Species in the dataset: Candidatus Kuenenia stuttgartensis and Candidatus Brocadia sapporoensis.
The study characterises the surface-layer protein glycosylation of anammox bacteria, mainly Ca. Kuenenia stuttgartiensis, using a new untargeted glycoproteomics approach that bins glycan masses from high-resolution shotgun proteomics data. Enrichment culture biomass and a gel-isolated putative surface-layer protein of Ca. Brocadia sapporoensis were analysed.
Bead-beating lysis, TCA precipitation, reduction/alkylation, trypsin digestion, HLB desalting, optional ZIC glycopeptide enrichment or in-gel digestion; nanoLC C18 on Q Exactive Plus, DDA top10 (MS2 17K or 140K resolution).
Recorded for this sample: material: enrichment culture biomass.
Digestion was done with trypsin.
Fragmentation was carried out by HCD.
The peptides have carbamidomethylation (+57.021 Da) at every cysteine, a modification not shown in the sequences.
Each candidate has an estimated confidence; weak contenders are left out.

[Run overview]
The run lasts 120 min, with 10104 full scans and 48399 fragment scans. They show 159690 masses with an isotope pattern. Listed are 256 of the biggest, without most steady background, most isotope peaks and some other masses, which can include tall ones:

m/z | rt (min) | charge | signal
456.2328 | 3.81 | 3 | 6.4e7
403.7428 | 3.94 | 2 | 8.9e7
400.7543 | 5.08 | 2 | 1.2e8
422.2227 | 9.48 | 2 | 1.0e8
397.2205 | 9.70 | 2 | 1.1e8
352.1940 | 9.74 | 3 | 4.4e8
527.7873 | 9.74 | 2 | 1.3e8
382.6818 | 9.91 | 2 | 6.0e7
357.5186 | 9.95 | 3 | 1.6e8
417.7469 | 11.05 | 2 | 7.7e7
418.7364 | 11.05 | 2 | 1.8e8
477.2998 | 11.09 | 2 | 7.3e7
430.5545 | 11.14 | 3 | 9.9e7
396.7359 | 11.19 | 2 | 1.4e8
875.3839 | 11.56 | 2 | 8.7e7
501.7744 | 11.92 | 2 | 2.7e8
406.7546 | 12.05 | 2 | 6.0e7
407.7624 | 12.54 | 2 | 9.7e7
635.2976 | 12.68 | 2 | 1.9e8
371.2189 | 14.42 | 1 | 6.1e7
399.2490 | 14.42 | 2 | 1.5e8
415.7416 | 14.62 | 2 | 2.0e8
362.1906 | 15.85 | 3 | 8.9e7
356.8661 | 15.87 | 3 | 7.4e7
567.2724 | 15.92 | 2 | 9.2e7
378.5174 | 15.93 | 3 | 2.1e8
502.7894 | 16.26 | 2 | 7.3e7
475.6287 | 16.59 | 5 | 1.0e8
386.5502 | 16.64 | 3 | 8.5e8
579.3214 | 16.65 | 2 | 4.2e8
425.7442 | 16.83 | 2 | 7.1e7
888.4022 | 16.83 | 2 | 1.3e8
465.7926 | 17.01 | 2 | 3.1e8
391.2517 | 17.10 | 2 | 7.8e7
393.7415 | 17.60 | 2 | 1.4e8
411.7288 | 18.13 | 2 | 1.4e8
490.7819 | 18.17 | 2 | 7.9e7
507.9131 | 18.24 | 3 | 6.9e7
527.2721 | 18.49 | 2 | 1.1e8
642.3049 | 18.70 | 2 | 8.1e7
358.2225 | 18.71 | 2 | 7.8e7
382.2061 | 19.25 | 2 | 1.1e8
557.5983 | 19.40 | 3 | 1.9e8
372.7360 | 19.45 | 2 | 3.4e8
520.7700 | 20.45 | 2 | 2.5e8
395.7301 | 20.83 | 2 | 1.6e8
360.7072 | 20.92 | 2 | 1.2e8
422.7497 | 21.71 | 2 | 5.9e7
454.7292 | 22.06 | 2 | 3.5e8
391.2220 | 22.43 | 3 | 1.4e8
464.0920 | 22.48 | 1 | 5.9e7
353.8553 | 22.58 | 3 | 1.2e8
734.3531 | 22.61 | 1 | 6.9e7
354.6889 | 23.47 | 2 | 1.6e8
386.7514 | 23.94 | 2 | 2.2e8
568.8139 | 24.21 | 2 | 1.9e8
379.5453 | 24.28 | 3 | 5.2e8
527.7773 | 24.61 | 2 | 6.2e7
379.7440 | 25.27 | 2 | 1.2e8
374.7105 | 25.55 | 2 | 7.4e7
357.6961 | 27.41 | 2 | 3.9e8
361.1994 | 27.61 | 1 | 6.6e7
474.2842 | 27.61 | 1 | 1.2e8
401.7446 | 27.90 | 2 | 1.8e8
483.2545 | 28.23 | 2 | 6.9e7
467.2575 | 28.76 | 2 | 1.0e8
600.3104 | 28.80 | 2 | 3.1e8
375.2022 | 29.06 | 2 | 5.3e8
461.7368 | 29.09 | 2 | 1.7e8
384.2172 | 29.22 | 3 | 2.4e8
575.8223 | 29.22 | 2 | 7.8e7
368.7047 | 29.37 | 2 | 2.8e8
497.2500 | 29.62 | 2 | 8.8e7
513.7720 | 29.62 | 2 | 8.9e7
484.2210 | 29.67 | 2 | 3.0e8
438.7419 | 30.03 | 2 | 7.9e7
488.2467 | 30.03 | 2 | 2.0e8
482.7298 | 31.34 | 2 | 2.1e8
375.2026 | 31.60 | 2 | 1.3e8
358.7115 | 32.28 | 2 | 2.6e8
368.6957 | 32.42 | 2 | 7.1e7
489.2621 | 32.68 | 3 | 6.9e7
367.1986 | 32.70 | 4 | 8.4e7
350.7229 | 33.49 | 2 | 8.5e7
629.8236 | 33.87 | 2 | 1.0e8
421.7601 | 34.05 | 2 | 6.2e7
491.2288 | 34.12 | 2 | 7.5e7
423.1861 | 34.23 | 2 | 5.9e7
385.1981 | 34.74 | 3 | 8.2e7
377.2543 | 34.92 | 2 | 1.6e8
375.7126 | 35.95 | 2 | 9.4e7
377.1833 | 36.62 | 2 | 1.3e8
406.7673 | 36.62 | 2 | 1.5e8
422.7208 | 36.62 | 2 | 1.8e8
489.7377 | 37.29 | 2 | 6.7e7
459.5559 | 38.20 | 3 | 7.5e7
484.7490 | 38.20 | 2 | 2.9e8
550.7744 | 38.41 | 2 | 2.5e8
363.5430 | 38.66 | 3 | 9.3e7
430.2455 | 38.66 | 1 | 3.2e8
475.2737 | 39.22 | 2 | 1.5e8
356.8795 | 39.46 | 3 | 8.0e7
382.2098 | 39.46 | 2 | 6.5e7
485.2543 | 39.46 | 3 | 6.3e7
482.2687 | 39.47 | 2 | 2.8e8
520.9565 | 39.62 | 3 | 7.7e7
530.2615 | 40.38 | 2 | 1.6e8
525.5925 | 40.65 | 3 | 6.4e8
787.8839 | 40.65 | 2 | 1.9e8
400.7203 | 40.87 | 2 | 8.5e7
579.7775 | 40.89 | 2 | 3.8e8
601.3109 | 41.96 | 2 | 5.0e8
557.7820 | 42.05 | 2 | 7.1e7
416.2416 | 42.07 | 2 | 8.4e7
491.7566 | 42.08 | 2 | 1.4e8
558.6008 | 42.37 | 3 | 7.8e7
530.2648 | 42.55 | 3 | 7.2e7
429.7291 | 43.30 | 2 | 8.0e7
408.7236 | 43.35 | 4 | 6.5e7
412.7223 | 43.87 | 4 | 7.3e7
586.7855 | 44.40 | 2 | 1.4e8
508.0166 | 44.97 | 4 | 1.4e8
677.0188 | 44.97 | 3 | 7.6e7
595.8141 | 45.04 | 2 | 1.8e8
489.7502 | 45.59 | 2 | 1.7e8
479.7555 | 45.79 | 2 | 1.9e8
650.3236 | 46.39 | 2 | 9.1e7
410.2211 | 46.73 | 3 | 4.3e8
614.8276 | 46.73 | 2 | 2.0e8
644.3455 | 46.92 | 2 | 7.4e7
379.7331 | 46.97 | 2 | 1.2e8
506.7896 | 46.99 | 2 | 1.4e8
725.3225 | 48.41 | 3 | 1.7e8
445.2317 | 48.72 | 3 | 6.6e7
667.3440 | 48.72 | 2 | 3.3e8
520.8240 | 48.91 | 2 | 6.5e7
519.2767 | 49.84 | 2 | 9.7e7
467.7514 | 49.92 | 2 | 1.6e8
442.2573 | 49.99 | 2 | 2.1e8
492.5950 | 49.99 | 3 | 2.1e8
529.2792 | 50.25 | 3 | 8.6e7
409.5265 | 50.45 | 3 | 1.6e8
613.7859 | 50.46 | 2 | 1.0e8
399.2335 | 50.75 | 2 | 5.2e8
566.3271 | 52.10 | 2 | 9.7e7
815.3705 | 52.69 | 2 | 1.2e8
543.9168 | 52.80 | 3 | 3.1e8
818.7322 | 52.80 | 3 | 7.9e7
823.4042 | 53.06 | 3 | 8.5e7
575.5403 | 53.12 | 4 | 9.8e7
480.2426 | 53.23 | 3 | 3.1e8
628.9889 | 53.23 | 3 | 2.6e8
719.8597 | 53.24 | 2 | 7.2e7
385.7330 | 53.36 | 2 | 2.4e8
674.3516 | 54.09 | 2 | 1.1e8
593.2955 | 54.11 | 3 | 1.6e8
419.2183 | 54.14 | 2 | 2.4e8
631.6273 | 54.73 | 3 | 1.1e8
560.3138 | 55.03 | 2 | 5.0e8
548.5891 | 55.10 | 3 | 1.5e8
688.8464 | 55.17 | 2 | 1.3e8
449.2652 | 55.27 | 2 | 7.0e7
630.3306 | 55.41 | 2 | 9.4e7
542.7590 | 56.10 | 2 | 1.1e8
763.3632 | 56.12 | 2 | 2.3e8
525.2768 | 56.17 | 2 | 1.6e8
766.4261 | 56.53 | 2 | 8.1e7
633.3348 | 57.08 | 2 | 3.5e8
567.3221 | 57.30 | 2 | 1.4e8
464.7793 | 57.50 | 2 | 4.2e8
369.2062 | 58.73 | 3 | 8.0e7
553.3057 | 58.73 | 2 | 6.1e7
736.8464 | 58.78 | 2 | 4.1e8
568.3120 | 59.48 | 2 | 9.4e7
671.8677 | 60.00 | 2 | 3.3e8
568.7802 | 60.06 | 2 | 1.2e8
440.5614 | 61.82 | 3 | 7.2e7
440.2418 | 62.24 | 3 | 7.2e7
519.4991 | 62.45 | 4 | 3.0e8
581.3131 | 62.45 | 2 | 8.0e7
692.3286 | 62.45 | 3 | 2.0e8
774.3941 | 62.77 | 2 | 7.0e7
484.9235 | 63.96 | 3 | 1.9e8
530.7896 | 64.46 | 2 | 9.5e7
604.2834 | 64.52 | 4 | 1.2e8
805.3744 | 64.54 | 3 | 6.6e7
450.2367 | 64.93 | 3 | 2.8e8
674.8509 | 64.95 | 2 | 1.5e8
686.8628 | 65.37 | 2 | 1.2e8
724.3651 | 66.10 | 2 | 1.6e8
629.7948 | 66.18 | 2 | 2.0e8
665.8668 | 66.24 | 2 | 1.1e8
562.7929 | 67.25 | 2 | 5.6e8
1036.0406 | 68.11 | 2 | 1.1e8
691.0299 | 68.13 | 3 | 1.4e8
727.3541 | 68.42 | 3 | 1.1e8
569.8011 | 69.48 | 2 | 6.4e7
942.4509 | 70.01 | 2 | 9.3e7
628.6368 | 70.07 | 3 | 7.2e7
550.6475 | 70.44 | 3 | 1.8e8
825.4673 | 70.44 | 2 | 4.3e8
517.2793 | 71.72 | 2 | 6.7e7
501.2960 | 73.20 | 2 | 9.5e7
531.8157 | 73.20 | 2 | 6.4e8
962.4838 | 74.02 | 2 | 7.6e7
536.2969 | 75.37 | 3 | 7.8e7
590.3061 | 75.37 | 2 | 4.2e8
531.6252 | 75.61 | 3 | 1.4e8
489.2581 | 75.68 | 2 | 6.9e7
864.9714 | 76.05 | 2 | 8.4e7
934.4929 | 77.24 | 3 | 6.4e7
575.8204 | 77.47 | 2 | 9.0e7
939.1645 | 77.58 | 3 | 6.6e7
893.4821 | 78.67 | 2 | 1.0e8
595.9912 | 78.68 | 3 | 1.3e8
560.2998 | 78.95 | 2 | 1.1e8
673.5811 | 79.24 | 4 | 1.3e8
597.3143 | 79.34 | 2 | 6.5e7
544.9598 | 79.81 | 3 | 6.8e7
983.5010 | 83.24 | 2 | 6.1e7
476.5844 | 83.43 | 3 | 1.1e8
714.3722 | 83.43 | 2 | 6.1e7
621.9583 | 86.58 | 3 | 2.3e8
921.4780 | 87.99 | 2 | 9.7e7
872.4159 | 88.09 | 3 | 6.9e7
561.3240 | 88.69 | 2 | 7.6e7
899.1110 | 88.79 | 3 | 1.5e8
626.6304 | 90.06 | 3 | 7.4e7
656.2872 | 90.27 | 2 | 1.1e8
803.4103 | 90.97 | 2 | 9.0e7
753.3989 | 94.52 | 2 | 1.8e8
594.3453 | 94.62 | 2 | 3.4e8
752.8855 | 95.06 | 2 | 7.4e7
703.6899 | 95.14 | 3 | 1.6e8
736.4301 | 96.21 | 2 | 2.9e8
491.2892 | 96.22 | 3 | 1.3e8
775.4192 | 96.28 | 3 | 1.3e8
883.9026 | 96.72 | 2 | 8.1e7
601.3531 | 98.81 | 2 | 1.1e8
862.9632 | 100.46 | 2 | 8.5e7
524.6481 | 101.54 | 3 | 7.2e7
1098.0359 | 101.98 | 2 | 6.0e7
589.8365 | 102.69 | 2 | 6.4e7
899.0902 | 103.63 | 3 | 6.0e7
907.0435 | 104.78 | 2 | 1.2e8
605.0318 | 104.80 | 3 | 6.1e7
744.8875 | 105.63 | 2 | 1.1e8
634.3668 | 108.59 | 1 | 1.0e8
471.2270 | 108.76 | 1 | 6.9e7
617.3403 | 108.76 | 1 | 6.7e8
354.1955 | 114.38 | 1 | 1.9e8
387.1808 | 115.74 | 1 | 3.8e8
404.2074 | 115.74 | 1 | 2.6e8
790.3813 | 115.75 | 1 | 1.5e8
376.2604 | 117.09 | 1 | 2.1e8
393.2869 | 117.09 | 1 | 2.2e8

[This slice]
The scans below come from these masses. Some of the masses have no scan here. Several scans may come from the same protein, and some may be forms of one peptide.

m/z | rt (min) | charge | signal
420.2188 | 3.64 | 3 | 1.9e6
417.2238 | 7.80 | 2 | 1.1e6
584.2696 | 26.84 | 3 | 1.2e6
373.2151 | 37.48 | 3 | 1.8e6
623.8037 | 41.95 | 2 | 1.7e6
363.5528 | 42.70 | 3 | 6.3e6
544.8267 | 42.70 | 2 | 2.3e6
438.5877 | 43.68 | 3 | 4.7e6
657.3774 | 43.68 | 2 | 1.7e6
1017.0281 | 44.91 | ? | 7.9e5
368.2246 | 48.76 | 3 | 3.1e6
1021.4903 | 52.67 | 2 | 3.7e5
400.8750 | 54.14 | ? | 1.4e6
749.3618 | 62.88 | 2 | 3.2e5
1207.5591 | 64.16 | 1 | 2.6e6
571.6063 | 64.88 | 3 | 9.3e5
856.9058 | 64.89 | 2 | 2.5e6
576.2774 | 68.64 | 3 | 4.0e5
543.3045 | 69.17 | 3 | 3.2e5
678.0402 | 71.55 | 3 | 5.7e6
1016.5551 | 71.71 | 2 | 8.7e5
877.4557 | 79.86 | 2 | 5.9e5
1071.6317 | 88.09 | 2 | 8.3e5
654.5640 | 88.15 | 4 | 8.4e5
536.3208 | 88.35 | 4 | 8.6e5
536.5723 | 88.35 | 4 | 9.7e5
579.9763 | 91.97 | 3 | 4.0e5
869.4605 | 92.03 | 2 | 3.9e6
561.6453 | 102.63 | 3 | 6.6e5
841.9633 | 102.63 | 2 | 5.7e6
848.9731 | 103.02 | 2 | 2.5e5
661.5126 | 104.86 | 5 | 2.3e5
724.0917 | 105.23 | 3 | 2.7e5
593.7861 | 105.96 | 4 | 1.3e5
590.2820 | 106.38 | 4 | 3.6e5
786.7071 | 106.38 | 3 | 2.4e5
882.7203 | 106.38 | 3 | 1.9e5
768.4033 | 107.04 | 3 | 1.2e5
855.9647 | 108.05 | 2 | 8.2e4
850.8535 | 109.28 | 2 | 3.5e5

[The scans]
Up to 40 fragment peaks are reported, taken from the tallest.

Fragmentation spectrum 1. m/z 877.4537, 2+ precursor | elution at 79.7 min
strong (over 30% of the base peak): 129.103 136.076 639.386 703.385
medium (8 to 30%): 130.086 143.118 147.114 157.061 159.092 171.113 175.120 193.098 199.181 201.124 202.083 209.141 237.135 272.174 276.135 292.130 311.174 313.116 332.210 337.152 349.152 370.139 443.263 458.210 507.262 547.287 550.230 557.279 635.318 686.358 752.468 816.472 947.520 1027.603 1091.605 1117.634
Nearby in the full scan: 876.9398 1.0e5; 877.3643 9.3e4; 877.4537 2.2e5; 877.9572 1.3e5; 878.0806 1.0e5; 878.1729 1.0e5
What each peak is: 147.114 -> y1, 507.262 -> y4, 703.385 -> y6, 816.472 -> y7, 1091.605 -> y10, 202.083 -> b3, 550.230 -> b6, 129.103 -> y1-H2O, 130.086 -> y1-NH3, 443.263 -> y4-CH4SO, 639.386 -> y6-CH4SO, 686.358 -> y6-NH3, 752.468 -> y7-CH4SO, 1027.603 -> y10-CH4SO, 276.135 -> internal GFA, 311.174 -> internal PVN, 349.152 -> internal GYQ, 458.210 -> internal PVNM(ox), 557.279 -> internal PVNM(ox)V, 136.076 -> Imm-Y
Likeliest peptide: SGGYQGIGFAIPVNM(ox)VK
Estimated probability: 0.90

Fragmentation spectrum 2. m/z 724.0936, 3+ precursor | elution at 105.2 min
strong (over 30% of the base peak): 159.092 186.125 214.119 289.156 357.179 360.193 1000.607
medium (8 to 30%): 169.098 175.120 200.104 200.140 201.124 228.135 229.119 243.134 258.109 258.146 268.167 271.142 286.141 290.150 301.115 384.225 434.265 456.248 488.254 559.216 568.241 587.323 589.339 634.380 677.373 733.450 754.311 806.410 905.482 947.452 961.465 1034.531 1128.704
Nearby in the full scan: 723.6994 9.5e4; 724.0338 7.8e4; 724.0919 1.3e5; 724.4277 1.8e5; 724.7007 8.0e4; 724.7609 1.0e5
What each peak is: 434.265 -> y4, 634.380 -> y6, 733.450 -> y7, 1000.607 -> y10, 1128.704 -> y11, 289.156 -> b2, 360.193 -> b3, 488.254 -> b4, 587.323 -> b5, 271.142 -> b2-H2O, 268.167 -> internal PAV, 357.179 -> internal VEQ, 456.248 -> internal QVVE
Likeliest peptide: (fo)-IFAQVVEQVKPAVVSITSVK
Estimated probability: 0.40

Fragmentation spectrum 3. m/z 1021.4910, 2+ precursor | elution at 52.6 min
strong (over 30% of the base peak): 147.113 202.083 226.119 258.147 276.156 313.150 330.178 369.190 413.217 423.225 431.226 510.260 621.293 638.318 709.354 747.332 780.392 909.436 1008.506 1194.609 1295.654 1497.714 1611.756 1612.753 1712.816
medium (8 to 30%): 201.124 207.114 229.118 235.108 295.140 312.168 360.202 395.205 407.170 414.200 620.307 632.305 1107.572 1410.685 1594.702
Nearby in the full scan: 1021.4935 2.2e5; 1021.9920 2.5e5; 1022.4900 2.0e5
What each peak is: 147.113 -> y1, 276.156 -> y2, 423.225 -> y3, 510.260 -> y4, 638.318 -> y5, 709.354 -> y6, 780.392 -> y7, 909.436 -> y8, 1008.506 -> y9, 1107.572 -> y10, 1194.609 -> y11, 1295.654 -> y12, 1410.685 -> y13, 1497.714 -> y14, 1611.756 -> y15, 1712.816 -> y16, 202.083 -> b2, 330.178 -> b3, 431.226 -> b4, 632.305 -> b6, 747.332 -> b7, 258.147 -> y2-H2O, 620.307 -> y5-H2O, 621.293 -> y5-NH3, 312.168 -> b3-H2O, 313.150 -> b3-NH3, 413.217 -> b4-H2O, 414.200 -> b4-NH3, 201.124 -> internal VE-CO, 207.114 -> internal SF-CO, 229.118 -> internal VE, 235.108 -> internal SF, 1612.753 -> y15 M+1
Likeliest peptide: SNKTNSDTSVVEAAQSFEK
Estimated probability: 0.99

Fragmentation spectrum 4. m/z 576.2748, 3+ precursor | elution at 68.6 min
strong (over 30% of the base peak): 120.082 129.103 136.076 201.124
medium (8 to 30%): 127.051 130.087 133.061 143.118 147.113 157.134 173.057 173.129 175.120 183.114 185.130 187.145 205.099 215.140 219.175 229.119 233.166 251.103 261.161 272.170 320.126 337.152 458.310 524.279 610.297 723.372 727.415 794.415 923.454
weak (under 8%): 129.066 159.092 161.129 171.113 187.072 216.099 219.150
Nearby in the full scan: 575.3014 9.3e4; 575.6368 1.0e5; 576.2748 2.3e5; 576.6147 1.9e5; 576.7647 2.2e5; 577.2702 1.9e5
What each peak is: 147.113 -> y1, 524.279 -> y4, 723.372 -> y6, 794.415 -> y7, 923.454 -> y8, 216.099 -> b2, 129.103 -> y1-H2O, 130.087 -> y1-NH3, 120.082 -> Imm-F
Likeliest peptide: TNSDTSVVEAAQSFE(me)K
Estimated probability: 0.40

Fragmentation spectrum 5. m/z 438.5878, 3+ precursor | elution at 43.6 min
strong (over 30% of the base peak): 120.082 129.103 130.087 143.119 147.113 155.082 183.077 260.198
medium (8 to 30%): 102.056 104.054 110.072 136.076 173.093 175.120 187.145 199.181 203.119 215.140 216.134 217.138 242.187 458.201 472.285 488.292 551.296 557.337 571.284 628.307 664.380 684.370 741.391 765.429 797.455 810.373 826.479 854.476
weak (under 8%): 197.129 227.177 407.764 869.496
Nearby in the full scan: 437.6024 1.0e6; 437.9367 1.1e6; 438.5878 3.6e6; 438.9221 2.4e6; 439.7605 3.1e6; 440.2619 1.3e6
What each peak is: 147.113 -> y1, 260.198 -> y2, 187.145 -> y3 2+, 407.764 -> y7 2+, 472.285 -> y8 2+, 557.337 -> y10 2+, 129.103 -> y1-H2O, 130.087 -> y1-NH3, 242.187 -> y2-H2O, 183.077 -> b2-H2O, 810.373 -> b8-H2O, 102.056 -> a1, 173.093 -> a2, 458.201 -> internal ERGD
Likeliest peptide: EAGLERGDIIIK
Estimated probability: 0.99

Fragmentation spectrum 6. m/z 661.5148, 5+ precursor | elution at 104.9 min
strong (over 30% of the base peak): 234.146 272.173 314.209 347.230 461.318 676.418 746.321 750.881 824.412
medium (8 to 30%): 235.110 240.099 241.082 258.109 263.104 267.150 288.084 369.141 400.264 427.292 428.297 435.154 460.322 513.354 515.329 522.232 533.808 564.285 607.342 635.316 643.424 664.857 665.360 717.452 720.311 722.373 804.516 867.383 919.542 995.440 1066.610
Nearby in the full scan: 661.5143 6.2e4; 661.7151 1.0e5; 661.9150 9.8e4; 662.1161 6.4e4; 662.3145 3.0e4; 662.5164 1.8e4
What each peak is: 272.173 -> y2, 513.354 -> y4, 676.418 -> y5, 804.516 -> y6, 919.542 -> y7, 1066.610 -> y8, 533.808 -> y8 2+, 607.342 -> y9 2+, 664.857 -> y10 2+, 722.373 -> y11 2+, 750.881 -> y12 2+, 824.412 -> y13 2+, 258.109 -> b2, 240.099 -> b2-H2O, 241.082 -> b2-NH3, 369.141 -> b3-NH3, 522.232 -> b8-H2O 2+, 746.321 -> b11-H2O 2+, 235.110 -> internal DF-CO, 263.104 -> internal DF, 288.084 -> internal GDD, 435.154 -> internal FGDD, 665.360 -> y10 2+ M+1
Likeliest peptide: QEQEQFRDFWDFFGDDFFDKYLKPR
Estimated probability: 0.99

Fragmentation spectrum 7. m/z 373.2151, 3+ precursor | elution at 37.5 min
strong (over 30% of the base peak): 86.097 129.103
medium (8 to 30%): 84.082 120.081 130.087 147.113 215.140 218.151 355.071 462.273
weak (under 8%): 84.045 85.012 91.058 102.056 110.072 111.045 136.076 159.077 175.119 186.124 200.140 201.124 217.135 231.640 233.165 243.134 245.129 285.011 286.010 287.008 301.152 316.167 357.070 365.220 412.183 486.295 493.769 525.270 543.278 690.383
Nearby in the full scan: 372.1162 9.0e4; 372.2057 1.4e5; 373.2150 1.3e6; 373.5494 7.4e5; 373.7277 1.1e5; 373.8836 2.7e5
What each peak is: 147.113 -> y1, 218.151 -> y2, 365.220 -> y3, 462.273 -> y4, 231.640 -> y4 2+, 690.383 -> y6, 243.134 -> b2, 543.278 -> b5, 129.103 -> y1-H2O, 130.087 -> y1-NH3, 200.140 -> y2-H2O, 201.124 -> y2-NH3, 493.769 -> y9-H2O 2+, 525.270 -> b5-H2O, 215.140 -> a2, 186.124 -> internal GK, 217.135 -> internal PF-CO, 245.129 -> internal PF, 301.152 -> internal GKD, 316.167 -> internal PFA, 84.045 -> Imm-E-H2O, 84.082 -> Imm-K-NH3, 86.097 -> Imm-L/I, 102.056 -> Imm-E, 120.081 -> Imm-F
Likeliest peptide: IEGKDLPFAK
Estimated probability: 0.99

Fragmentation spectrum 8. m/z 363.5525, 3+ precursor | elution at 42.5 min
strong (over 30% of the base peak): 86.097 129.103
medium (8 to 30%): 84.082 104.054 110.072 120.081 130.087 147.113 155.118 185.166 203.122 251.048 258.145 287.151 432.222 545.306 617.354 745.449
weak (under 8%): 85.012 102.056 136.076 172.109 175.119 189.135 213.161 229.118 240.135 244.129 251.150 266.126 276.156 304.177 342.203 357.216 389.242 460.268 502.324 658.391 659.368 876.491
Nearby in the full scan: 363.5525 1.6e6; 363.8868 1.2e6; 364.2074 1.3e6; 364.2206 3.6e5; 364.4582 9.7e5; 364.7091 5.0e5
What each peak is: 147.113 -> y1, 276.156 -> y2, 389.242 -> y3, 502.324 -> y4, 617.354 -> y5, 745.449 -> y6, 876.491 -> y7, 213.161 -> b2, 129.103 -> y1-H2O, 130.087 -> y1-NH3, 258.145 -> y2-H2O, 185.166 -> a2, 229.118 -> internal DL, 244.129 -> internal KD, 342.203 -> internal DLI, 357.216 -> internal KDL, 84.082 -> Imm-K-NH3, 86.097 -> Imm-L/I, 102.056 -> Imm-E, 104.054 -> Imm-M
Likeliest peptide: IVMKDLIEK
Estimated probability: 0.99

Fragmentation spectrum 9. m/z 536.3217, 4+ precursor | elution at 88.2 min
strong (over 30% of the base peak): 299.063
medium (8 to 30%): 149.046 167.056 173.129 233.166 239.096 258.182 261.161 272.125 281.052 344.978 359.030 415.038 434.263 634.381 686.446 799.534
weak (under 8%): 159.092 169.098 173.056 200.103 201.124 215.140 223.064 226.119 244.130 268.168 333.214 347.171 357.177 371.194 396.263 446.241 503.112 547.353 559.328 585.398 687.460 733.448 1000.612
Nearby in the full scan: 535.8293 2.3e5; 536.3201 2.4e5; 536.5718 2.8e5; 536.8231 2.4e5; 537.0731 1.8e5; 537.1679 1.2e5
What each peak is: 333.214 -> y3, 434.263 -> y4, 547.353 -> y5, 634.381 -> y6, 733.448 -> y7, 1000.612 -> y10, 261.161 -> b2, 559.328 -> b5, 233.166 -> a2
Likeliest peptide: IFAQVVEQVKPAVVSITSVK
Estimated probability: 0.90

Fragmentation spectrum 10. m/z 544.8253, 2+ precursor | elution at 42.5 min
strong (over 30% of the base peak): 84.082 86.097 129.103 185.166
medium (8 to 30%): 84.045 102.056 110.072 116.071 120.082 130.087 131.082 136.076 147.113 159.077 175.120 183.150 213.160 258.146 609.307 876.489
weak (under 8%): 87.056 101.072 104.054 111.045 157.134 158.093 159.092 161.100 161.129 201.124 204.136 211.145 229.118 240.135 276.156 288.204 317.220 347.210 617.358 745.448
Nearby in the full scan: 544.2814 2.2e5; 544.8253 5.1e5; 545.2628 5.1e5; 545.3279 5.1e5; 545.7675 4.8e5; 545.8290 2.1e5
The same neutral mass as scan 8, at another charge and at about the same time. Recurring here: scan 8's b2, y1, y2, y5, y6 and y7.
What each peak is: 147.113 -> y1, 276.156 -> y2, 617.358 -> y5, 745.448 -> y6, 876.489 -> y7, 213.160 -> b2, 129.103 -> y1-H2O, 130.087 -> y1-NH3, 258.146 -> y2-H2O, 185.166 -> a2, 84.045 -> Imm-E-H2O, 84.082 -> Imm-K-NH3, 86.097 -> Imm-L/I, 102.056 -> Imm-E, 104.054 -> Imm-M
Likeliest peptide: IVMKDLIEK
Estimated probability: 0.99

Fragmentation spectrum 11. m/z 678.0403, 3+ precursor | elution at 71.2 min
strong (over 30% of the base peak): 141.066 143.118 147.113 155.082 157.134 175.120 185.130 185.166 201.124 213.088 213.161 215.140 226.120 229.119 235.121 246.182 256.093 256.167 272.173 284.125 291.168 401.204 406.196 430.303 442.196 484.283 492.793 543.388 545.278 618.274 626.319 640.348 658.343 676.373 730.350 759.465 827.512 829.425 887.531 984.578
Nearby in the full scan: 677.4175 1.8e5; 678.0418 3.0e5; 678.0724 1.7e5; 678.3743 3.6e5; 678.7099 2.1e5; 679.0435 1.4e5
What each peak is: 147.113 -> y1, 246.182 -> y2, 430.303 -> y4, 543.388 -> y5, 759.465 -> y7, 887.531 -> y8, 984.578 -> y9, 492.793 -> y9 2+, 676.373 -> b6, 484.283 -> y9-NH3 2+, 545.278 -> b5-H2O, 401.204 -> internal TDIA, 442.196 -> internal TDPQ, 626.319 -> internal PQTDIA
Likeliest peptide: EFKGTIVGTDPQTDIAIVK
Estimated probability: 0.90

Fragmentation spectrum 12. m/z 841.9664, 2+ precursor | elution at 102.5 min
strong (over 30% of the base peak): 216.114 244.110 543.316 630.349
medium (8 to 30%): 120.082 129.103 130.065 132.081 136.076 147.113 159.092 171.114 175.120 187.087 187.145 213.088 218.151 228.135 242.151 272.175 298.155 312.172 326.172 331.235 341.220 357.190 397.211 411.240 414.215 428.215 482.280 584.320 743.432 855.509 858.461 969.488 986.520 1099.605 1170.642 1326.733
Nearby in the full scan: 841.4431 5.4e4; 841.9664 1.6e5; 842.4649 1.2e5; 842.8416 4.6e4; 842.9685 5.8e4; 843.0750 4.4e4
What each peak is: 147.113 -> y1, 218.151 -> y2, 331.235 -> y3, 543.316 -> y5, 630.349 -> y6, 743.432 -> y7, 858.461 -> y8, 986.520 -> y9, 1099.605 -> y10, 1170.642 -> y11, 1326.733 -> y13, 244.110 -> b2, 357.190 -> b3, 414.215 -> b4, 584.320 -> b6, 129.103 -> y1-H2O, 969.488 -> y9-NH3, 216.114 -> a2, 171.114 -> internal LG, 213.088 -> internal PD, 228.135 -> internal GVA, 242.151 -> internal IQ, 326.172 -> internal PDL, 341.220 -> internal LGVA, 397.211 -> internal PDLA, 428.215 -> internal AIQD, 159.092 -> Imm-W
Likeliest peptide: GWLGVAIQDISPDLAK
Estimated probability: 0.99

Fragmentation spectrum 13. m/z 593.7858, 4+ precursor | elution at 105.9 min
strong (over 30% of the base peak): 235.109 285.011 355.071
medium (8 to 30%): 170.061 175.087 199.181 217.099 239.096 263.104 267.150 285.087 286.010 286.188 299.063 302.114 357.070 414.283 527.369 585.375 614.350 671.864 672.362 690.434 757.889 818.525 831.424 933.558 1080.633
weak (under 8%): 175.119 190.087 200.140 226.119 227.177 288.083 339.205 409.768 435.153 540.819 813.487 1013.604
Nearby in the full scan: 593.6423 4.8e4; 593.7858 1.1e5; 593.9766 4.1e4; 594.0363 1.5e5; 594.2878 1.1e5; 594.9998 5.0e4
What each peak is: 286.188 -> y2, 414.283 -> y3, 527.369 -> y4, 690.434 -> y5, 818.525 -> y6, 409.768 -> y6 2+, 933.558 -> y7, 1080.633 -> y8, 540.819 -> y8 2+, 614.350 -> y9 2+, 671.864 -> y10 2+, 757.889 -> y12 2+, 831.424 -> y13 2+, 263.104 -> b2, 235.109 -> a2, 288.083 -> internal GDD, 302.114 -> internal WD, 435.153 -> internal FGDD, 672.362 -> y10 2+ M+1
Likeliest peptide: DFWDFFGDDFFDKYLKPR(me)
Estimated probability: 0.75
Runners-up: DFWDFFGDDFFDKYLK(me)PR (0.10)

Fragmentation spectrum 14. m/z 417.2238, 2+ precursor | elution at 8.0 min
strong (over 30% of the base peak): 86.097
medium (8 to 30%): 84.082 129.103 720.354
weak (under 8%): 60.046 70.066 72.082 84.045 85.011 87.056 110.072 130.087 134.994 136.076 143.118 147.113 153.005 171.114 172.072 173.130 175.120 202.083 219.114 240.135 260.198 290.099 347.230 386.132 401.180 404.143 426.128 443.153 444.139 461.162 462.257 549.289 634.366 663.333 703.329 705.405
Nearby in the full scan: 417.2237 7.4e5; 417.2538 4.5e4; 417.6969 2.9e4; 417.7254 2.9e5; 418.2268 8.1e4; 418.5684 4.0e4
What each peak is: 147.113 -> y1, 260.198 -> y2, 347.230 -> y3, 462.257 -> y4, 549.289 -> y5, 663.333 -> y6, 720.354 -> y7, 171.114 -> b2, 129.103 -> y1-H2O, 130.087 -> y1-NH3, 703.329 -> y7-NH3, 143.118 -> a2, 172.072 -> internal GN, 202.083 -> internal NS, 290.099 -> internal SDS, 404.143 -> internal NSDS, 60.046 -> Imm-S, 84.082 -> Imm-K-NH3, 86.097 -> Imm-L/I, 87.056 -> Imm-N
Likeliest peptide: LGNSDSIK
Estimated probability: 0.99

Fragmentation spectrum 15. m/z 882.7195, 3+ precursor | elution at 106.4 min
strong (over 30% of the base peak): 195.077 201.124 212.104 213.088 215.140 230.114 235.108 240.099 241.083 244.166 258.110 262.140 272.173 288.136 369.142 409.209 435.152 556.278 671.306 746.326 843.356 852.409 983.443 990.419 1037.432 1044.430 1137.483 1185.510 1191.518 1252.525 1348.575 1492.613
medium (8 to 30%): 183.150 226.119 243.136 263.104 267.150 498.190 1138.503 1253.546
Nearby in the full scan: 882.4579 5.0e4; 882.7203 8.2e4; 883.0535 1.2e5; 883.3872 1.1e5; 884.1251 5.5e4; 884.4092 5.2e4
Against scan 6, this peptide measures about 657.40 Da lighter. The peaks in common include that scan's b2. Shifted by that mass: scan 6's y7 to 262.140 (y2 here), y8 to 409.209 (y3 here).
What each peak is: 262.140 -> y2, 409.209 -> y3, 556.278 -> y4, 671.306 -> y5, 843.356 -> y7, 990.419 -> y8, 1137.483 -> y9, 1252.525 -> y10, 258.110 -> b2, 240.099 -> b2-H2O, 241.083 -> b2-NH3, 369.142 -> b3-NH3, 498.190 -> b4-NH3, 1044.430 -> b8-NH3, 1191.518 -> b9-NH3, 1492.613 -> b11-NH3, 746.326 -> b11-H2O 2+, 1037.432 -> b16-NH3 2+, 230.114 -> a2, 235.108 -> internal DF-CO, 263.104 -> internal DF, 435.152 -> internal FGDD
Likeliest peptide: QEQEQFRDFWDFFGDDFFDK
Estimated probability: 0.90

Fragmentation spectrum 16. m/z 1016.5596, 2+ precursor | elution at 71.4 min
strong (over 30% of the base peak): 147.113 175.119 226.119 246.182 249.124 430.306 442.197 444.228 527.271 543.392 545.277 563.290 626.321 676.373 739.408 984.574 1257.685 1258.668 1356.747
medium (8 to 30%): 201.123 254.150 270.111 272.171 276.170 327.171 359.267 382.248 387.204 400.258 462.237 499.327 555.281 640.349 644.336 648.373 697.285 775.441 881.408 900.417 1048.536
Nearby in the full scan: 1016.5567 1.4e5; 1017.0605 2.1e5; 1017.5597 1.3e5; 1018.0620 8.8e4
Same neutral mass as scan 11, at another charge and at about the same time. The peaks in common include scan 11's b6, y1, y2, y4, y5 and y9.
What each peak is: 147.113 -> y1, 246.182 -> y2, 359.267 -> y3, 430.306 -> y4, 543.392 -> y5, 984.574 -> y9, 1257.685 -> y12, 1356.747 -> y13, 462.237 -> b4, 563.290 -> b5, 676.373 -> b6, 775.441 -> b7, 1048.536 -> b10, 387.204 -> b3-H2O, 444.228 -> b4-H2O, 545.277 -> b5-H2O, 249.124 -> a2, 648.373 -> a6, 226.119 -> internal PQ, 276.170 -> internal FK, 327.171 -> internal PQT, 400.258 -> internal KGTI, 442.197 -> internal TDPQ, 555.281 -> internal PQTDI, 626.321 -> internal PQTDIA
Likeliest peptide: EFKGTIVGTDPQTDIAIVK
Estimated probability: 0.99

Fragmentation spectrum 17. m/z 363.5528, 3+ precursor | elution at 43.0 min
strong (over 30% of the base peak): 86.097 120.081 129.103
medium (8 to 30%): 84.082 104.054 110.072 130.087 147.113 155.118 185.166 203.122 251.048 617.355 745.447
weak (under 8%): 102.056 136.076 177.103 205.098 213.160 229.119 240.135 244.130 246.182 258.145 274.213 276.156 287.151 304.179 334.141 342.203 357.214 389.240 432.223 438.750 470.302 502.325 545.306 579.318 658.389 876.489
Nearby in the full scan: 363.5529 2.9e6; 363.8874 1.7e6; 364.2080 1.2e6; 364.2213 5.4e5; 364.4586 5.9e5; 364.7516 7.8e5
Same neutral mass as scan 10, at another charge and at about the same time. Shared peaks include scan 10's b2, y1, y2, y5, y6 and y7.
What each peak is: 147.113 -> y1, 276.156 -> y2, 389.240 -> y3, 502.325 -> y4, 617.355 -> y5, 745.447 -> y6, 876.489 -> y7, 438.750 -> y7 2+, 213.160 -> b2, 129.103 -> y1-H2O, 130.087 -> y1-NH3, 258.145 -> y2-H2O, 185.166 -> a2, 229.119 -> internal DL, 244.130 -> internal KD, 342.203 -> internal DLI, 357.214 -> internal KDL, 470.302 -> internal KDLI, 84.082 -> Imm-K-NH3, 86.097 -> Imm-L/I, 102.056 -> Imm-E, 104.054 -> Imm-M
Likeliest peptide: IVMKDLIEK
Estimated probability: 0.99

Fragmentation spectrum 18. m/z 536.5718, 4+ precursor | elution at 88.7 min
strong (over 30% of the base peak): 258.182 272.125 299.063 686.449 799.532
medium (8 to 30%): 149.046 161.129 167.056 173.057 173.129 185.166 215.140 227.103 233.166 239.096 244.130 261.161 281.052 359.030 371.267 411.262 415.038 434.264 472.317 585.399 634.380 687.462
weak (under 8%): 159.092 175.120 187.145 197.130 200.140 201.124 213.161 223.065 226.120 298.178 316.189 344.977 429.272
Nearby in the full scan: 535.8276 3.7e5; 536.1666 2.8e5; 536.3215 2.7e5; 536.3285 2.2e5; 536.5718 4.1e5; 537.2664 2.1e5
What each peak is: 434.264 -> y4, 634.380 -> y6, 261.161 -> b2, 316.189 -> y3-NH3, 233.166 -> a2
Likeliest peptide: IFAQVVEQVKPAVVSITSVK selected as M+1
Estimated probability: 0.35

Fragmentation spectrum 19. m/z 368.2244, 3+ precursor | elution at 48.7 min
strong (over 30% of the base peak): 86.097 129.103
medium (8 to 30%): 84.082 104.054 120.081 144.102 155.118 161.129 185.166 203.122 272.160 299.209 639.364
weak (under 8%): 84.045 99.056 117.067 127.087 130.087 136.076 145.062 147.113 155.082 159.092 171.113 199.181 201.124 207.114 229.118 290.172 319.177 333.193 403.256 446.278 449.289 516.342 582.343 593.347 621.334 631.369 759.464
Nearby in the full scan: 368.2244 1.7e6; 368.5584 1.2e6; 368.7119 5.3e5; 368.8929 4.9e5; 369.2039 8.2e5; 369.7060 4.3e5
Against scan 17, the neutral mass is about 14.01 Da heavier. The peaks in common include scan 17's y1. Moved by the same mass: scan 17's y2 to 290.172, y3 to 403.256, y4 to 516.342, y5 to 631.369, y6 to 759.464.
What each peak is: 147.113 -> y1, 290.172 -> y2, 403.256 -> y3, 516.342 -> y4, 631.369 -> y5, 759.464 -> y6, 129.103 -> y1-H2O, 130.087 -> y1-NH3, 272.160 -> y2-H2O, 185.166 -> a2, 201.124 -> internal DL-CO, 229.118 -> internal DL, 84.082 -> Imm-K-NH3, 86.097 -> Imm-L/I, 104.054 -> Imm-M
Likeliest peptide: IVMKDLIE(me)K
Estimated probability: 0.75

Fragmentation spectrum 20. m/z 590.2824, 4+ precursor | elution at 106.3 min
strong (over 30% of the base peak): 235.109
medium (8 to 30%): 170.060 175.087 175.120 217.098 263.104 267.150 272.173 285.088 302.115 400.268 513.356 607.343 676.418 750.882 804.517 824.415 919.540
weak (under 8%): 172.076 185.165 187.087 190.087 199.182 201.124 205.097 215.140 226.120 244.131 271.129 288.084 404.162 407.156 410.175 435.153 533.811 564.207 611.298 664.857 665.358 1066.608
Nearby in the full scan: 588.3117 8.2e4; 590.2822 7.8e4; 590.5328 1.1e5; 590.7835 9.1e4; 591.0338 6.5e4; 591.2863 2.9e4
Against scan 6, this peptide measures about 945.44 Da lighter. Shared peaks include scan 6's y6, y7, y8, y8 2+, y9 2+, y10 2+, y12 2+ and y13 2+.
What each peak is: 175.120 -> y1, 272.173 -> y2, 400.268 -> y3, 513.356 -> y4, 676.418 -> y5, 804.517 -> y6, 919.540 -> y7, 1066.608 -> y8, 533.811 -> y8 2+, 607.343 -> y9 2+, 664.857 -> y10 2+, 750.882 -> y12 2+, 824.415 -> y13 2+, 263.104 -> b2, 564.207 -> b4, 235.109 -> a2, 205.097 -> internal FG, 244.131 -> internal DK, 288.084 -> internal GDD, 302.115 -> internal WD, 410.175 -> internal DFF, 435.153 -> internal FGDD, 665.358 -> y10 2+ M+1
Likeliest peptide: DFWDFFGDDFFDKYLKPR
Estimated probability: 0.99

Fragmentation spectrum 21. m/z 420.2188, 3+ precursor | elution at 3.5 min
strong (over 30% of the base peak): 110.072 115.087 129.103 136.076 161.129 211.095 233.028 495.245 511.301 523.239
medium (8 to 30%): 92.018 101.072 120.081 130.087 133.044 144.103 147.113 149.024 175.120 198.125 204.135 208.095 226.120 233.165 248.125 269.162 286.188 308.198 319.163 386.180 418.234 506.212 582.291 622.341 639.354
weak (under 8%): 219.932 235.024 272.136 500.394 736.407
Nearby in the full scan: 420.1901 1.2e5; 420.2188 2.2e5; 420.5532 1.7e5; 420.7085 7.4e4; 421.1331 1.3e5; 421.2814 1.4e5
What each peak is: 286.188 -> y2, 511.301 -> y4, 639.354 -> y5, 736.407 -> y6, 272.136 -> b2, 386.180 -> b3, 523.239 -> b4, 269.162 -> y2-NH3, 506.212 -> b4-NH3, 495.245 -> a4, 101.072 -> Imm-Q, 110.072 -> Imm-H
Likeliest peptide: DRNHPQPQPR(me)
Estimated probability: 0.60

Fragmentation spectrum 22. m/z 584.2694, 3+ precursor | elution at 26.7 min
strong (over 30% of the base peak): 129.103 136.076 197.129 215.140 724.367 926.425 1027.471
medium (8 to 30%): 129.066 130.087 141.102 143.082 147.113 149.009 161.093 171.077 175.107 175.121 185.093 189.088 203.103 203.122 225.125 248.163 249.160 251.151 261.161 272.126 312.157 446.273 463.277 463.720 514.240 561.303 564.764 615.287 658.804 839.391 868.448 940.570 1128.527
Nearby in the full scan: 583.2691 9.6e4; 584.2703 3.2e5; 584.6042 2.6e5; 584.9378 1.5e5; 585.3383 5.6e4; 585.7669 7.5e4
What each peak is: no ion series assigned
Likeliest peptide: none found

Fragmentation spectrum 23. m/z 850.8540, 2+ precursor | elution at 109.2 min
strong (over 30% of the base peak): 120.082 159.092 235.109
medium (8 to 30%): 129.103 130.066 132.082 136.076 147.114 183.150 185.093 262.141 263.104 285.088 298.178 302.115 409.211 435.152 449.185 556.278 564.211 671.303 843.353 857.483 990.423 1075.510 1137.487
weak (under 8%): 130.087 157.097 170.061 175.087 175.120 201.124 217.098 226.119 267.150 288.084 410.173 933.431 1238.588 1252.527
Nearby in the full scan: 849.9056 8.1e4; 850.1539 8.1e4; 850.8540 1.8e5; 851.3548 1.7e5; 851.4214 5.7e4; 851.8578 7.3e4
Against scan 20, the neutral mass is about 657.41 Da lighter. Shared peaks include scan 20's b2 and b4. Shifted by that mass: scan 20's y6 to 147.114 (y1 here), y8 to 409.211 (y3 here).
What each peak is: 147.114 -> y1, 262.141 -> y2, 409.211 -> y3, 556.278 -> y4, 671.303 -> y5, 843.353 -> y7, 990.423 -> y8, 1137.487 -> y9, 1252.527 -> y10, 263.104 -> b2, 449.185 -> b3, 564.211 -> b4, 129.103 -> y1-H2O, 130.087 -> y1-NH3, 235.109 -> a2, 288.084 -> internal GDD, 302.115 -> internal WD, 410.173 -> internal DFF, 435.152 -> internal FGDD, 120.082 -> Imm-F, 159.092 -> Imm-W
Likeliest peptide: DFWDFFGDDFFDK
Estimated probability: 0.99

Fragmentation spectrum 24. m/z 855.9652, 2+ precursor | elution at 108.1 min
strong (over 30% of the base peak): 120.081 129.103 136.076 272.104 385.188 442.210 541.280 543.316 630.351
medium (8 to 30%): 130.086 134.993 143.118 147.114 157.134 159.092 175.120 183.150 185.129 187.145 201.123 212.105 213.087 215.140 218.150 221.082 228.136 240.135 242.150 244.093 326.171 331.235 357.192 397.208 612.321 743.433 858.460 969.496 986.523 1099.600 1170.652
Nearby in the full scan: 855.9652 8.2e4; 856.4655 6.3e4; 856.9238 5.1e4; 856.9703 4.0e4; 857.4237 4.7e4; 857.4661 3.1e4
Compared with scan 12, this peptide measures about 28.00 Da heavier. The peaks in common include that scan's y3, y5, y6, y7, y8, y9, y10 and y11. Moved by the same mass: that scan's b2 to 272.104, b3 to 385.188, b4 to 442.210, b6 to 612.321.
What each peak is: 147.114 -> y1, 218.150 -> y2, 331.235 -> y3, 543.316 -> y5, 630.351 -> y6, 743.433 -> y7, 858.460 -> y8, 986.523 -> y9, 1099.600 -> y10, 1170.652 -> y11, 272.104 -> b2, 385.188 -> b3, 442.210 -> b4, 541.280 -> b5, 612.321 -> b6, 129.103 -> y1-H2O, 130.086 -> y1-NH3, 201.123 -> y2-NH3, 969.496 -> y9-NH3, 357.192 -> a3, 157.134 -> internal AI-CO, 185.129 -> internal AI, 213.087 -> internal PD, 228.136 -> internal GVA, 242.150 -> internal IQ, 244.093 -> internal QD, 326.171 -> internal PDL, 397.208 -> internal PDLA, 159.092 -> Imm-W
Likeliest peptide: (fo)-GWLGVAIQDISPDLAK
Estimated probability: 0.90

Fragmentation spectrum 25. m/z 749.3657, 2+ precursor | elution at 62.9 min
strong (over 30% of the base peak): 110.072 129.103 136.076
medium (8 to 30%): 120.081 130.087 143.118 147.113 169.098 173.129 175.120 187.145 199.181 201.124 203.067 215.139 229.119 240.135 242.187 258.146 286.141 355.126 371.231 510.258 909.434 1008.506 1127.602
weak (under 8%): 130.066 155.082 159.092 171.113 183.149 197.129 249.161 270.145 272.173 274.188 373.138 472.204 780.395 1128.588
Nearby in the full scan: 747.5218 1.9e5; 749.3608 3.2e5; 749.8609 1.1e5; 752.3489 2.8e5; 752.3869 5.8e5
Relative to scan 3, this peptide measures about 544.25 Da lighter. The peaks in common include scan 3's y1, y4, y7, y8 and y9.
What each peak is: 147.113 -> y1, 510.258 -> y4, 780.395 -> y7, 909.434 -> y8, 1008.506 -> y9, 203.067 -> b2, 129.103 -> y1-H2O, 130.087 -> y1-NH3, 258.146 -> y2-H2O, 373.138 -> b4-H2O, 472.204 -> b5-H2O, 120.081 -> Imm-F
Likeliest peptide: SDTSVVEAAQSFEK
Estimated probability: 0.90

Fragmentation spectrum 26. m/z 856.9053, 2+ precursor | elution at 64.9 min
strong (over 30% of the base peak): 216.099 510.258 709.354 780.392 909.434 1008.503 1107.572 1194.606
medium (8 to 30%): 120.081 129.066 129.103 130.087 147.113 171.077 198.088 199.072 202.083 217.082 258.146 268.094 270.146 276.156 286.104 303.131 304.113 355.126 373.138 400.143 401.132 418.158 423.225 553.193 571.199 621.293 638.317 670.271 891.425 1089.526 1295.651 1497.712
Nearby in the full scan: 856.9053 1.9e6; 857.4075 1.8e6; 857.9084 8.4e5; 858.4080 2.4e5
Compared with scan 25, this peptide measures about 215.08 Da heavier. Shared peaks include that scan's y1, y4, y7, y8 and y9.
What each peak is: 147.113 -> y1, 276.156 -> y2, 423.225 -> y3, 510.258 -> y4, 638.317 -> y5, 709.354 -> y6, 780.392 -> y7, 909.434 -> y8, 1008.503 -> y9, 1107.572 -> y10, 1194.606 -> y11, 1295.651 -> y12, 1497.712 -> y14, 216.099 -> b2, 303.131 -> b3, 418.158 -> b4, 129.103 -> y1-H2O, 130.087 -> y1-NH3, 258.146 -> y2-H2O, 621.293 -> y5-NH3, 891.425 -> y8-H2O, 198.088 -> b2-H2O, 199.072 -> b2-NH3, 286.104 -> b3-NH3, 401.132 -> b4-NH3, 202.083 -> internal NS, 217.082 -> internal DT, 304.113 -> internal SDT, 120.081 -> Imm-F
Likeliest peptide: TNSDTSVVEAAQSFEK
Estimated probability: 0.99

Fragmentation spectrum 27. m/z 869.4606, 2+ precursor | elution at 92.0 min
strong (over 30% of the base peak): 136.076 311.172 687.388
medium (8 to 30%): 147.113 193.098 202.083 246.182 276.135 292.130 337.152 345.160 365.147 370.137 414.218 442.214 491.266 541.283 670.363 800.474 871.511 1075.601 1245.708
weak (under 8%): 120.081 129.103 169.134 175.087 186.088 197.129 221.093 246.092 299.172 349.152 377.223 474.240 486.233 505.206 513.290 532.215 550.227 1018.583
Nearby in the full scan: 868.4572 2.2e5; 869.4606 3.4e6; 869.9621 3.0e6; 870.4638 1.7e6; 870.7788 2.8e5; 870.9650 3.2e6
Compared with scan 1, the neutral mass is about 15.99 Da lighter. Recurring here: scan 1's b3, b6 and y1. Shifted by that mass: scan 1's y4 to 491.266, y6 to 687.388, y7 to 800.474, y10 to 1075.601.
What each peak is: 147.113 -> y1, 246.182 -> y2, 377.223 -> y3, 491.266 -> y4, 687.388 -> y6, 800.474 -> y7, 871.511 -> y8, 1018.583 -> y9, 1075.601 -> y10, 1245.708 -> y12, 202.083 -> b3, 365.147 -> b4, 550.227 -> b6, 129.103 -> y1-H2O, 474.240 -> y4-NH3, 670.363 -> y6-NH3, 532.215 -> b6-H2O, 337.152 -> a4, 169.134 -> internal PV-CO, 186.088 -> internal QG, 193.098 -> internal GY-CO, 197.129 -> internal PV, 221.093 -> internal GY, 246.092 -> internal NM, 276.135 -> internal GFA, 292.130 -> internal YQ, 299.172 -> internal QGI, 311.172 -> internal PVN, 345.160 -> internal VNM, 349.152 -> internal GYQ, 442.214 -> internal PVNM, 541.283 -> internal PVNMV, 120.081 -> Imm-F, 136.076 -> Imm-Y
Likeliest peptide: SGGYQGIGFAIPVNMVK
Estimated probability: 0.99

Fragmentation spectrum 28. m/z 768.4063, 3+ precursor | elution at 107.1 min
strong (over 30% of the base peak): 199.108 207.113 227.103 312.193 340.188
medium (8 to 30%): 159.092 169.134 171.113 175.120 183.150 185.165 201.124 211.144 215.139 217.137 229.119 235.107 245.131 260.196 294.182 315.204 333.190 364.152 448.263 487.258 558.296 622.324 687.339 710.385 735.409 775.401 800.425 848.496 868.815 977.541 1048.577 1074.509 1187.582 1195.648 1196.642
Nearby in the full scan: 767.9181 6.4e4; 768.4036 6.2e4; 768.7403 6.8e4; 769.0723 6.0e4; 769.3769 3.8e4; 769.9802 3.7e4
What each peak is: 315.204 -> y3, 1074.509 -> y10, 1187.582 -> y11, 235.107 -> b2, 364.152 -> b3, 201.124 -> y2-NH3, 207.113 -> a2
Likeliest peptide: SFEVAIAEGVIISDVQENSPAK
Estimated probability: 0.60

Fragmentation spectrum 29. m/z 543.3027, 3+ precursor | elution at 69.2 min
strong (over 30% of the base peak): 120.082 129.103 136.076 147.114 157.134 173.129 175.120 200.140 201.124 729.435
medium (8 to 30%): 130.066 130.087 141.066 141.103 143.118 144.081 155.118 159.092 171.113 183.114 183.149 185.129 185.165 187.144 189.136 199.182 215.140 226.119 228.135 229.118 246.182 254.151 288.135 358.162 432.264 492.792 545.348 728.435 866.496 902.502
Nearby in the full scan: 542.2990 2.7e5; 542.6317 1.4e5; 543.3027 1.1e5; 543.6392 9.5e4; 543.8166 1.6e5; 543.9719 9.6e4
Against scan 11, this peptide measures about 404.21 Da lighter. Shared peaks include scan 11's y1, y2 and y9 2+.
What each peak is: 147.114 -> y1, 246.182 -> y2, 492.792 -> y9 2+, 129.103 -> y1-H2O, 130.087 -> y1-NH3, 141.066 -> b2-H2O, 254.151 -> b3-H2O
Likeliest peptide: GTIVGTDPQTDIAIVK
Estimated probability: 0.60

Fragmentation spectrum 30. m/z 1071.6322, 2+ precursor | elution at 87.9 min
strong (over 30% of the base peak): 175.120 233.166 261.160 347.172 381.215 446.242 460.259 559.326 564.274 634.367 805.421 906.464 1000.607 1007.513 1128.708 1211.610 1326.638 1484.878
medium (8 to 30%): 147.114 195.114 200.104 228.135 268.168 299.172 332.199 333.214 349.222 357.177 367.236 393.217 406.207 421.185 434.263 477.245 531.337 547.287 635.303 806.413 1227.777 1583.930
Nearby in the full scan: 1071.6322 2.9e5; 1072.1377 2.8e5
The same neutral mass as scan 9, in a different charge state and at about the same time. The peaks in common include scan 9's b2, b5, y3, y4 and y10.
What each peak is: 147.114 -> y1, 333.214 -> y3, 434.263 -> y4, 1000.607 -> y10, 1128.708 -> y11, 1227.777 -> y12, 1484.878 -> y14, 1583.930 -> y15, 261.160 -> b2, 332.199 -> b3, 460.259 -> b4, 559.326 -> b5, 233.166 -> a2, 200.104 -> internal AQ, 228.135 -> internal QV, 268.168 -> internal PAV, 299.172 -> internal AQV, 347.172 -> internal FAQ, 357.177 -> internal VEQ, 367.236 -> internal PAVV, 446.242 -> internal FAQV
Likeliest peptide: IFAQVVEQVKPAVVSITSVK
Estimated probability: 0.99

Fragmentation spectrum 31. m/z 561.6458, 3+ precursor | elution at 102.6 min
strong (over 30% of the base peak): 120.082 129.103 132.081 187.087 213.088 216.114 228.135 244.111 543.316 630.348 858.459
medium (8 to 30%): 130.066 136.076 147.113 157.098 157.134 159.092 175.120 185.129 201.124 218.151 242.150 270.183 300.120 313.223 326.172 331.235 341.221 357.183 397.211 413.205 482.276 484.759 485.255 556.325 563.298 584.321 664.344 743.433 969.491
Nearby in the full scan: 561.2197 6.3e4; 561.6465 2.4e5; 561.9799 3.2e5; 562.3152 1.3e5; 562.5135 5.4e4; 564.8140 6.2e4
Same neutral mass as scan 12, in a different charge state and at about the same time. Recurring here: that scan's b6, y1, y2, y3, y5, y6, y7 and y8.
What each peak is: 147.113 -> y1, 218.151 -> y2, 331.235 -> y3, 543.316 -> y5, 630.348 -> y6, 743.433 -> y7, 858.459 -> y8, 244.111 -> b2, 584.321 -> b6, 129.103 -> y1-H2O, 201.124 -> y2-NH3, 313.223 -> y3-H2O, 969.491 -> y9-NH3, 484.759 -> y9-H2O 2+, 485.255 -> y9-NH3 2+, 216.114 -> a2, 556.325 -> a6, 157.098 -> internal GV, 157.134 -> internal AI-CO, 185.129 -> internal AI, 213.088 -> internal PD, 228.135 -> internal GVA, 242.150 -> internal IQ, 270.183 -> internal LGV, 300.120 -> internal SPD, 326.172 -> internal PDL, 341.221 -> internal LGVA, 397.211 -> internal PDLA, 413.205 -> internal DISP, 159.092 -> Imm-W
Likeliest peptide: GWLGVAIQDISPDLAK
Estimated probability: 0.99

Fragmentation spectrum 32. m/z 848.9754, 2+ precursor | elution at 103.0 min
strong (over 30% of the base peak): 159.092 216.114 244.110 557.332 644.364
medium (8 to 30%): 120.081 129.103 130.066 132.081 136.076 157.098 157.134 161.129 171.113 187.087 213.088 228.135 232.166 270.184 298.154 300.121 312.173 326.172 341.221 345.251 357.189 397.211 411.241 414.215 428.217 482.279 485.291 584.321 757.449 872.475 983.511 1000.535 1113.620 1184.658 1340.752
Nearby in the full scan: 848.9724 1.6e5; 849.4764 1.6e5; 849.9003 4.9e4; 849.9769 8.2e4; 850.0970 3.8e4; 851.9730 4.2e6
What each peak is: no ion series assigned
Likeliest peptide: none found

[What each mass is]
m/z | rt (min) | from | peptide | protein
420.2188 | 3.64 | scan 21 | DRNHPQPQPR(me) (uncertain) | degP, if the peptide is right
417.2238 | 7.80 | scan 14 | LGNSDSIK | degP
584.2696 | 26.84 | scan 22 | unknown | -
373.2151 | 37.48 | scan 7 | IEGKDLPFAK | degP
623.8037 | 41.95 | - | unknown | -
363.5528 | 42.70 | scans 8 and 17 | IVMKDLIEK | degP
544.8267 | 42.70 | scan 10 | IVMKDLIEK | degP
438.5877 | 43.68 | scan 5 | EAGLERGDIIIK | degP
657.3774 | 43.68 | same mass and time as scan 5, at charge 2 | EAGLERGDIIIK | degP
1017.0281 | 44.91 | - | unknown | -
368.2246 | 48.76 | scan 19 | IVMKDLIE(me)K (uncertain) | degP, if the peptide is right
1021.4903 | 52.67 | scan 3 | SNKTNSDTSVVEAAQSFEK | degP
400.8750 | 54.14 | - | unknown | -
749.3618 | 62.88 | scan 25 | SDTSVVEAAQSFEK | degP
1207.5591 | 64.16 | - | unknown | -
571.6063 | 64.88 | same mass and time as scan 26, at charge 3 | TNSDTSVVEAAQSFEK | degP
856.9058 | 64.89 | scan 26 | TNSDTSVVEAAQSFEK | degP
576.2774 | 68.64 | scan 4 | TNSDTSVVEAAQSFE(me)K (only a guess) | degP, if the peptide is right
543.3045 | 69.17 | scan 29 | GTIVGTDPQTDIAIVK (uncertain) | degP, if the peptide is right
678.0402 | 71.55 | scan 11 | EFKGTIVGTDPQTDIAIVK | degP
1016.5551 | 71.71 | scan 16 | EFKGTIVGTDPQTDIAIVK | degP
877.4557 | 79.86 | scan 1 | SGGYQGIGFAIPVNM(ox)VK | degP
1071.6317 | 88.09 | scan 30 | IFAQVVEQVKPAVVSITSVK | degP
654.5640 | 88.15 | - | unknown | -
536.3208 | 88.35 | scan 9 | IFAQVVEQVKPAVVSITSVK | degP
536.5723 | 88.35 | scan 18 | IFAQVVEQVKPAVVSITSVK selected as M+1 (only a guess) | degP, if the peptide is right
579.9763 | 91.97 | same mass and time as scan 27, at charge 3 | SGGYQGIGFAIPVNMVK | degP
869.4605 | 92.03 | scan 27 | SGGYQGIGFAIPVNMVK | degP
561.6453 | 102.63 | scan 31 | GWLGVAIQDISPDLAK | degP
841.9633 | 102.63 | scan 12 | GWLGVAIQDISPDLAK | degP
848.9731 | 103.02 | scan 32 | unknown | -
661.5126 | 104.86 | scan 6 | QEQEQFRDFWDFFGDDFFDKYLKPR | degP
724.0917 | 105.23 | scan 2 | (fo)-IFAQVVEQVKPAVVSITSVK (only a guess) | degP, if the peptide is right
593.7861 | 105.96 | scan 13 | DFWDFFGDDFFDKYLKPR(me) (uncertain) | degP, if the peptide is right
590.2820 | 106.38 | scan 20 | DFWDFFGDDFFDKYLKPR | degP
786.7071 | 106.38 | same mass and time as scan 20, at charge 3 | DFWDFFGDDFFDKYLKPR | degP
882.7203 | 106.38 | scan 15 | QEQEQFRDFWDFFGDDFFDK | degP
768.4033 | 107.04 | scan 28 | SFEVAIAEGVIISDVQENSPAK (uncertain) | degP, if the peptide is right
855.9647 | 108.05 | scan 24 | (fo)-GWLGVAIQDISPDLAK | degP
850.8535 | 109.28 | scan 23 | DFWDFFGDDFFDK | degP

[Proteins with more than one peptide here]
- Scans 1, 3, 5, 6, 7, 8, 9, 10, 11, 12, 14, 15, 16, 17, 20, 23, 24, 25, 26, 27, 30 and 31: 15 peptides of Probable periplasmic serine endoprotease DegP-like (degP, Q1Q2D9, Kuenenia stuttgartiensis). These scans cover residues 35-73, 98-122, 168-204, 277-302, 308-323 and 346-357 of its 512 residues. Scans 2, 4, 13, 18, 19, 21, 28 and 29 may belong here too.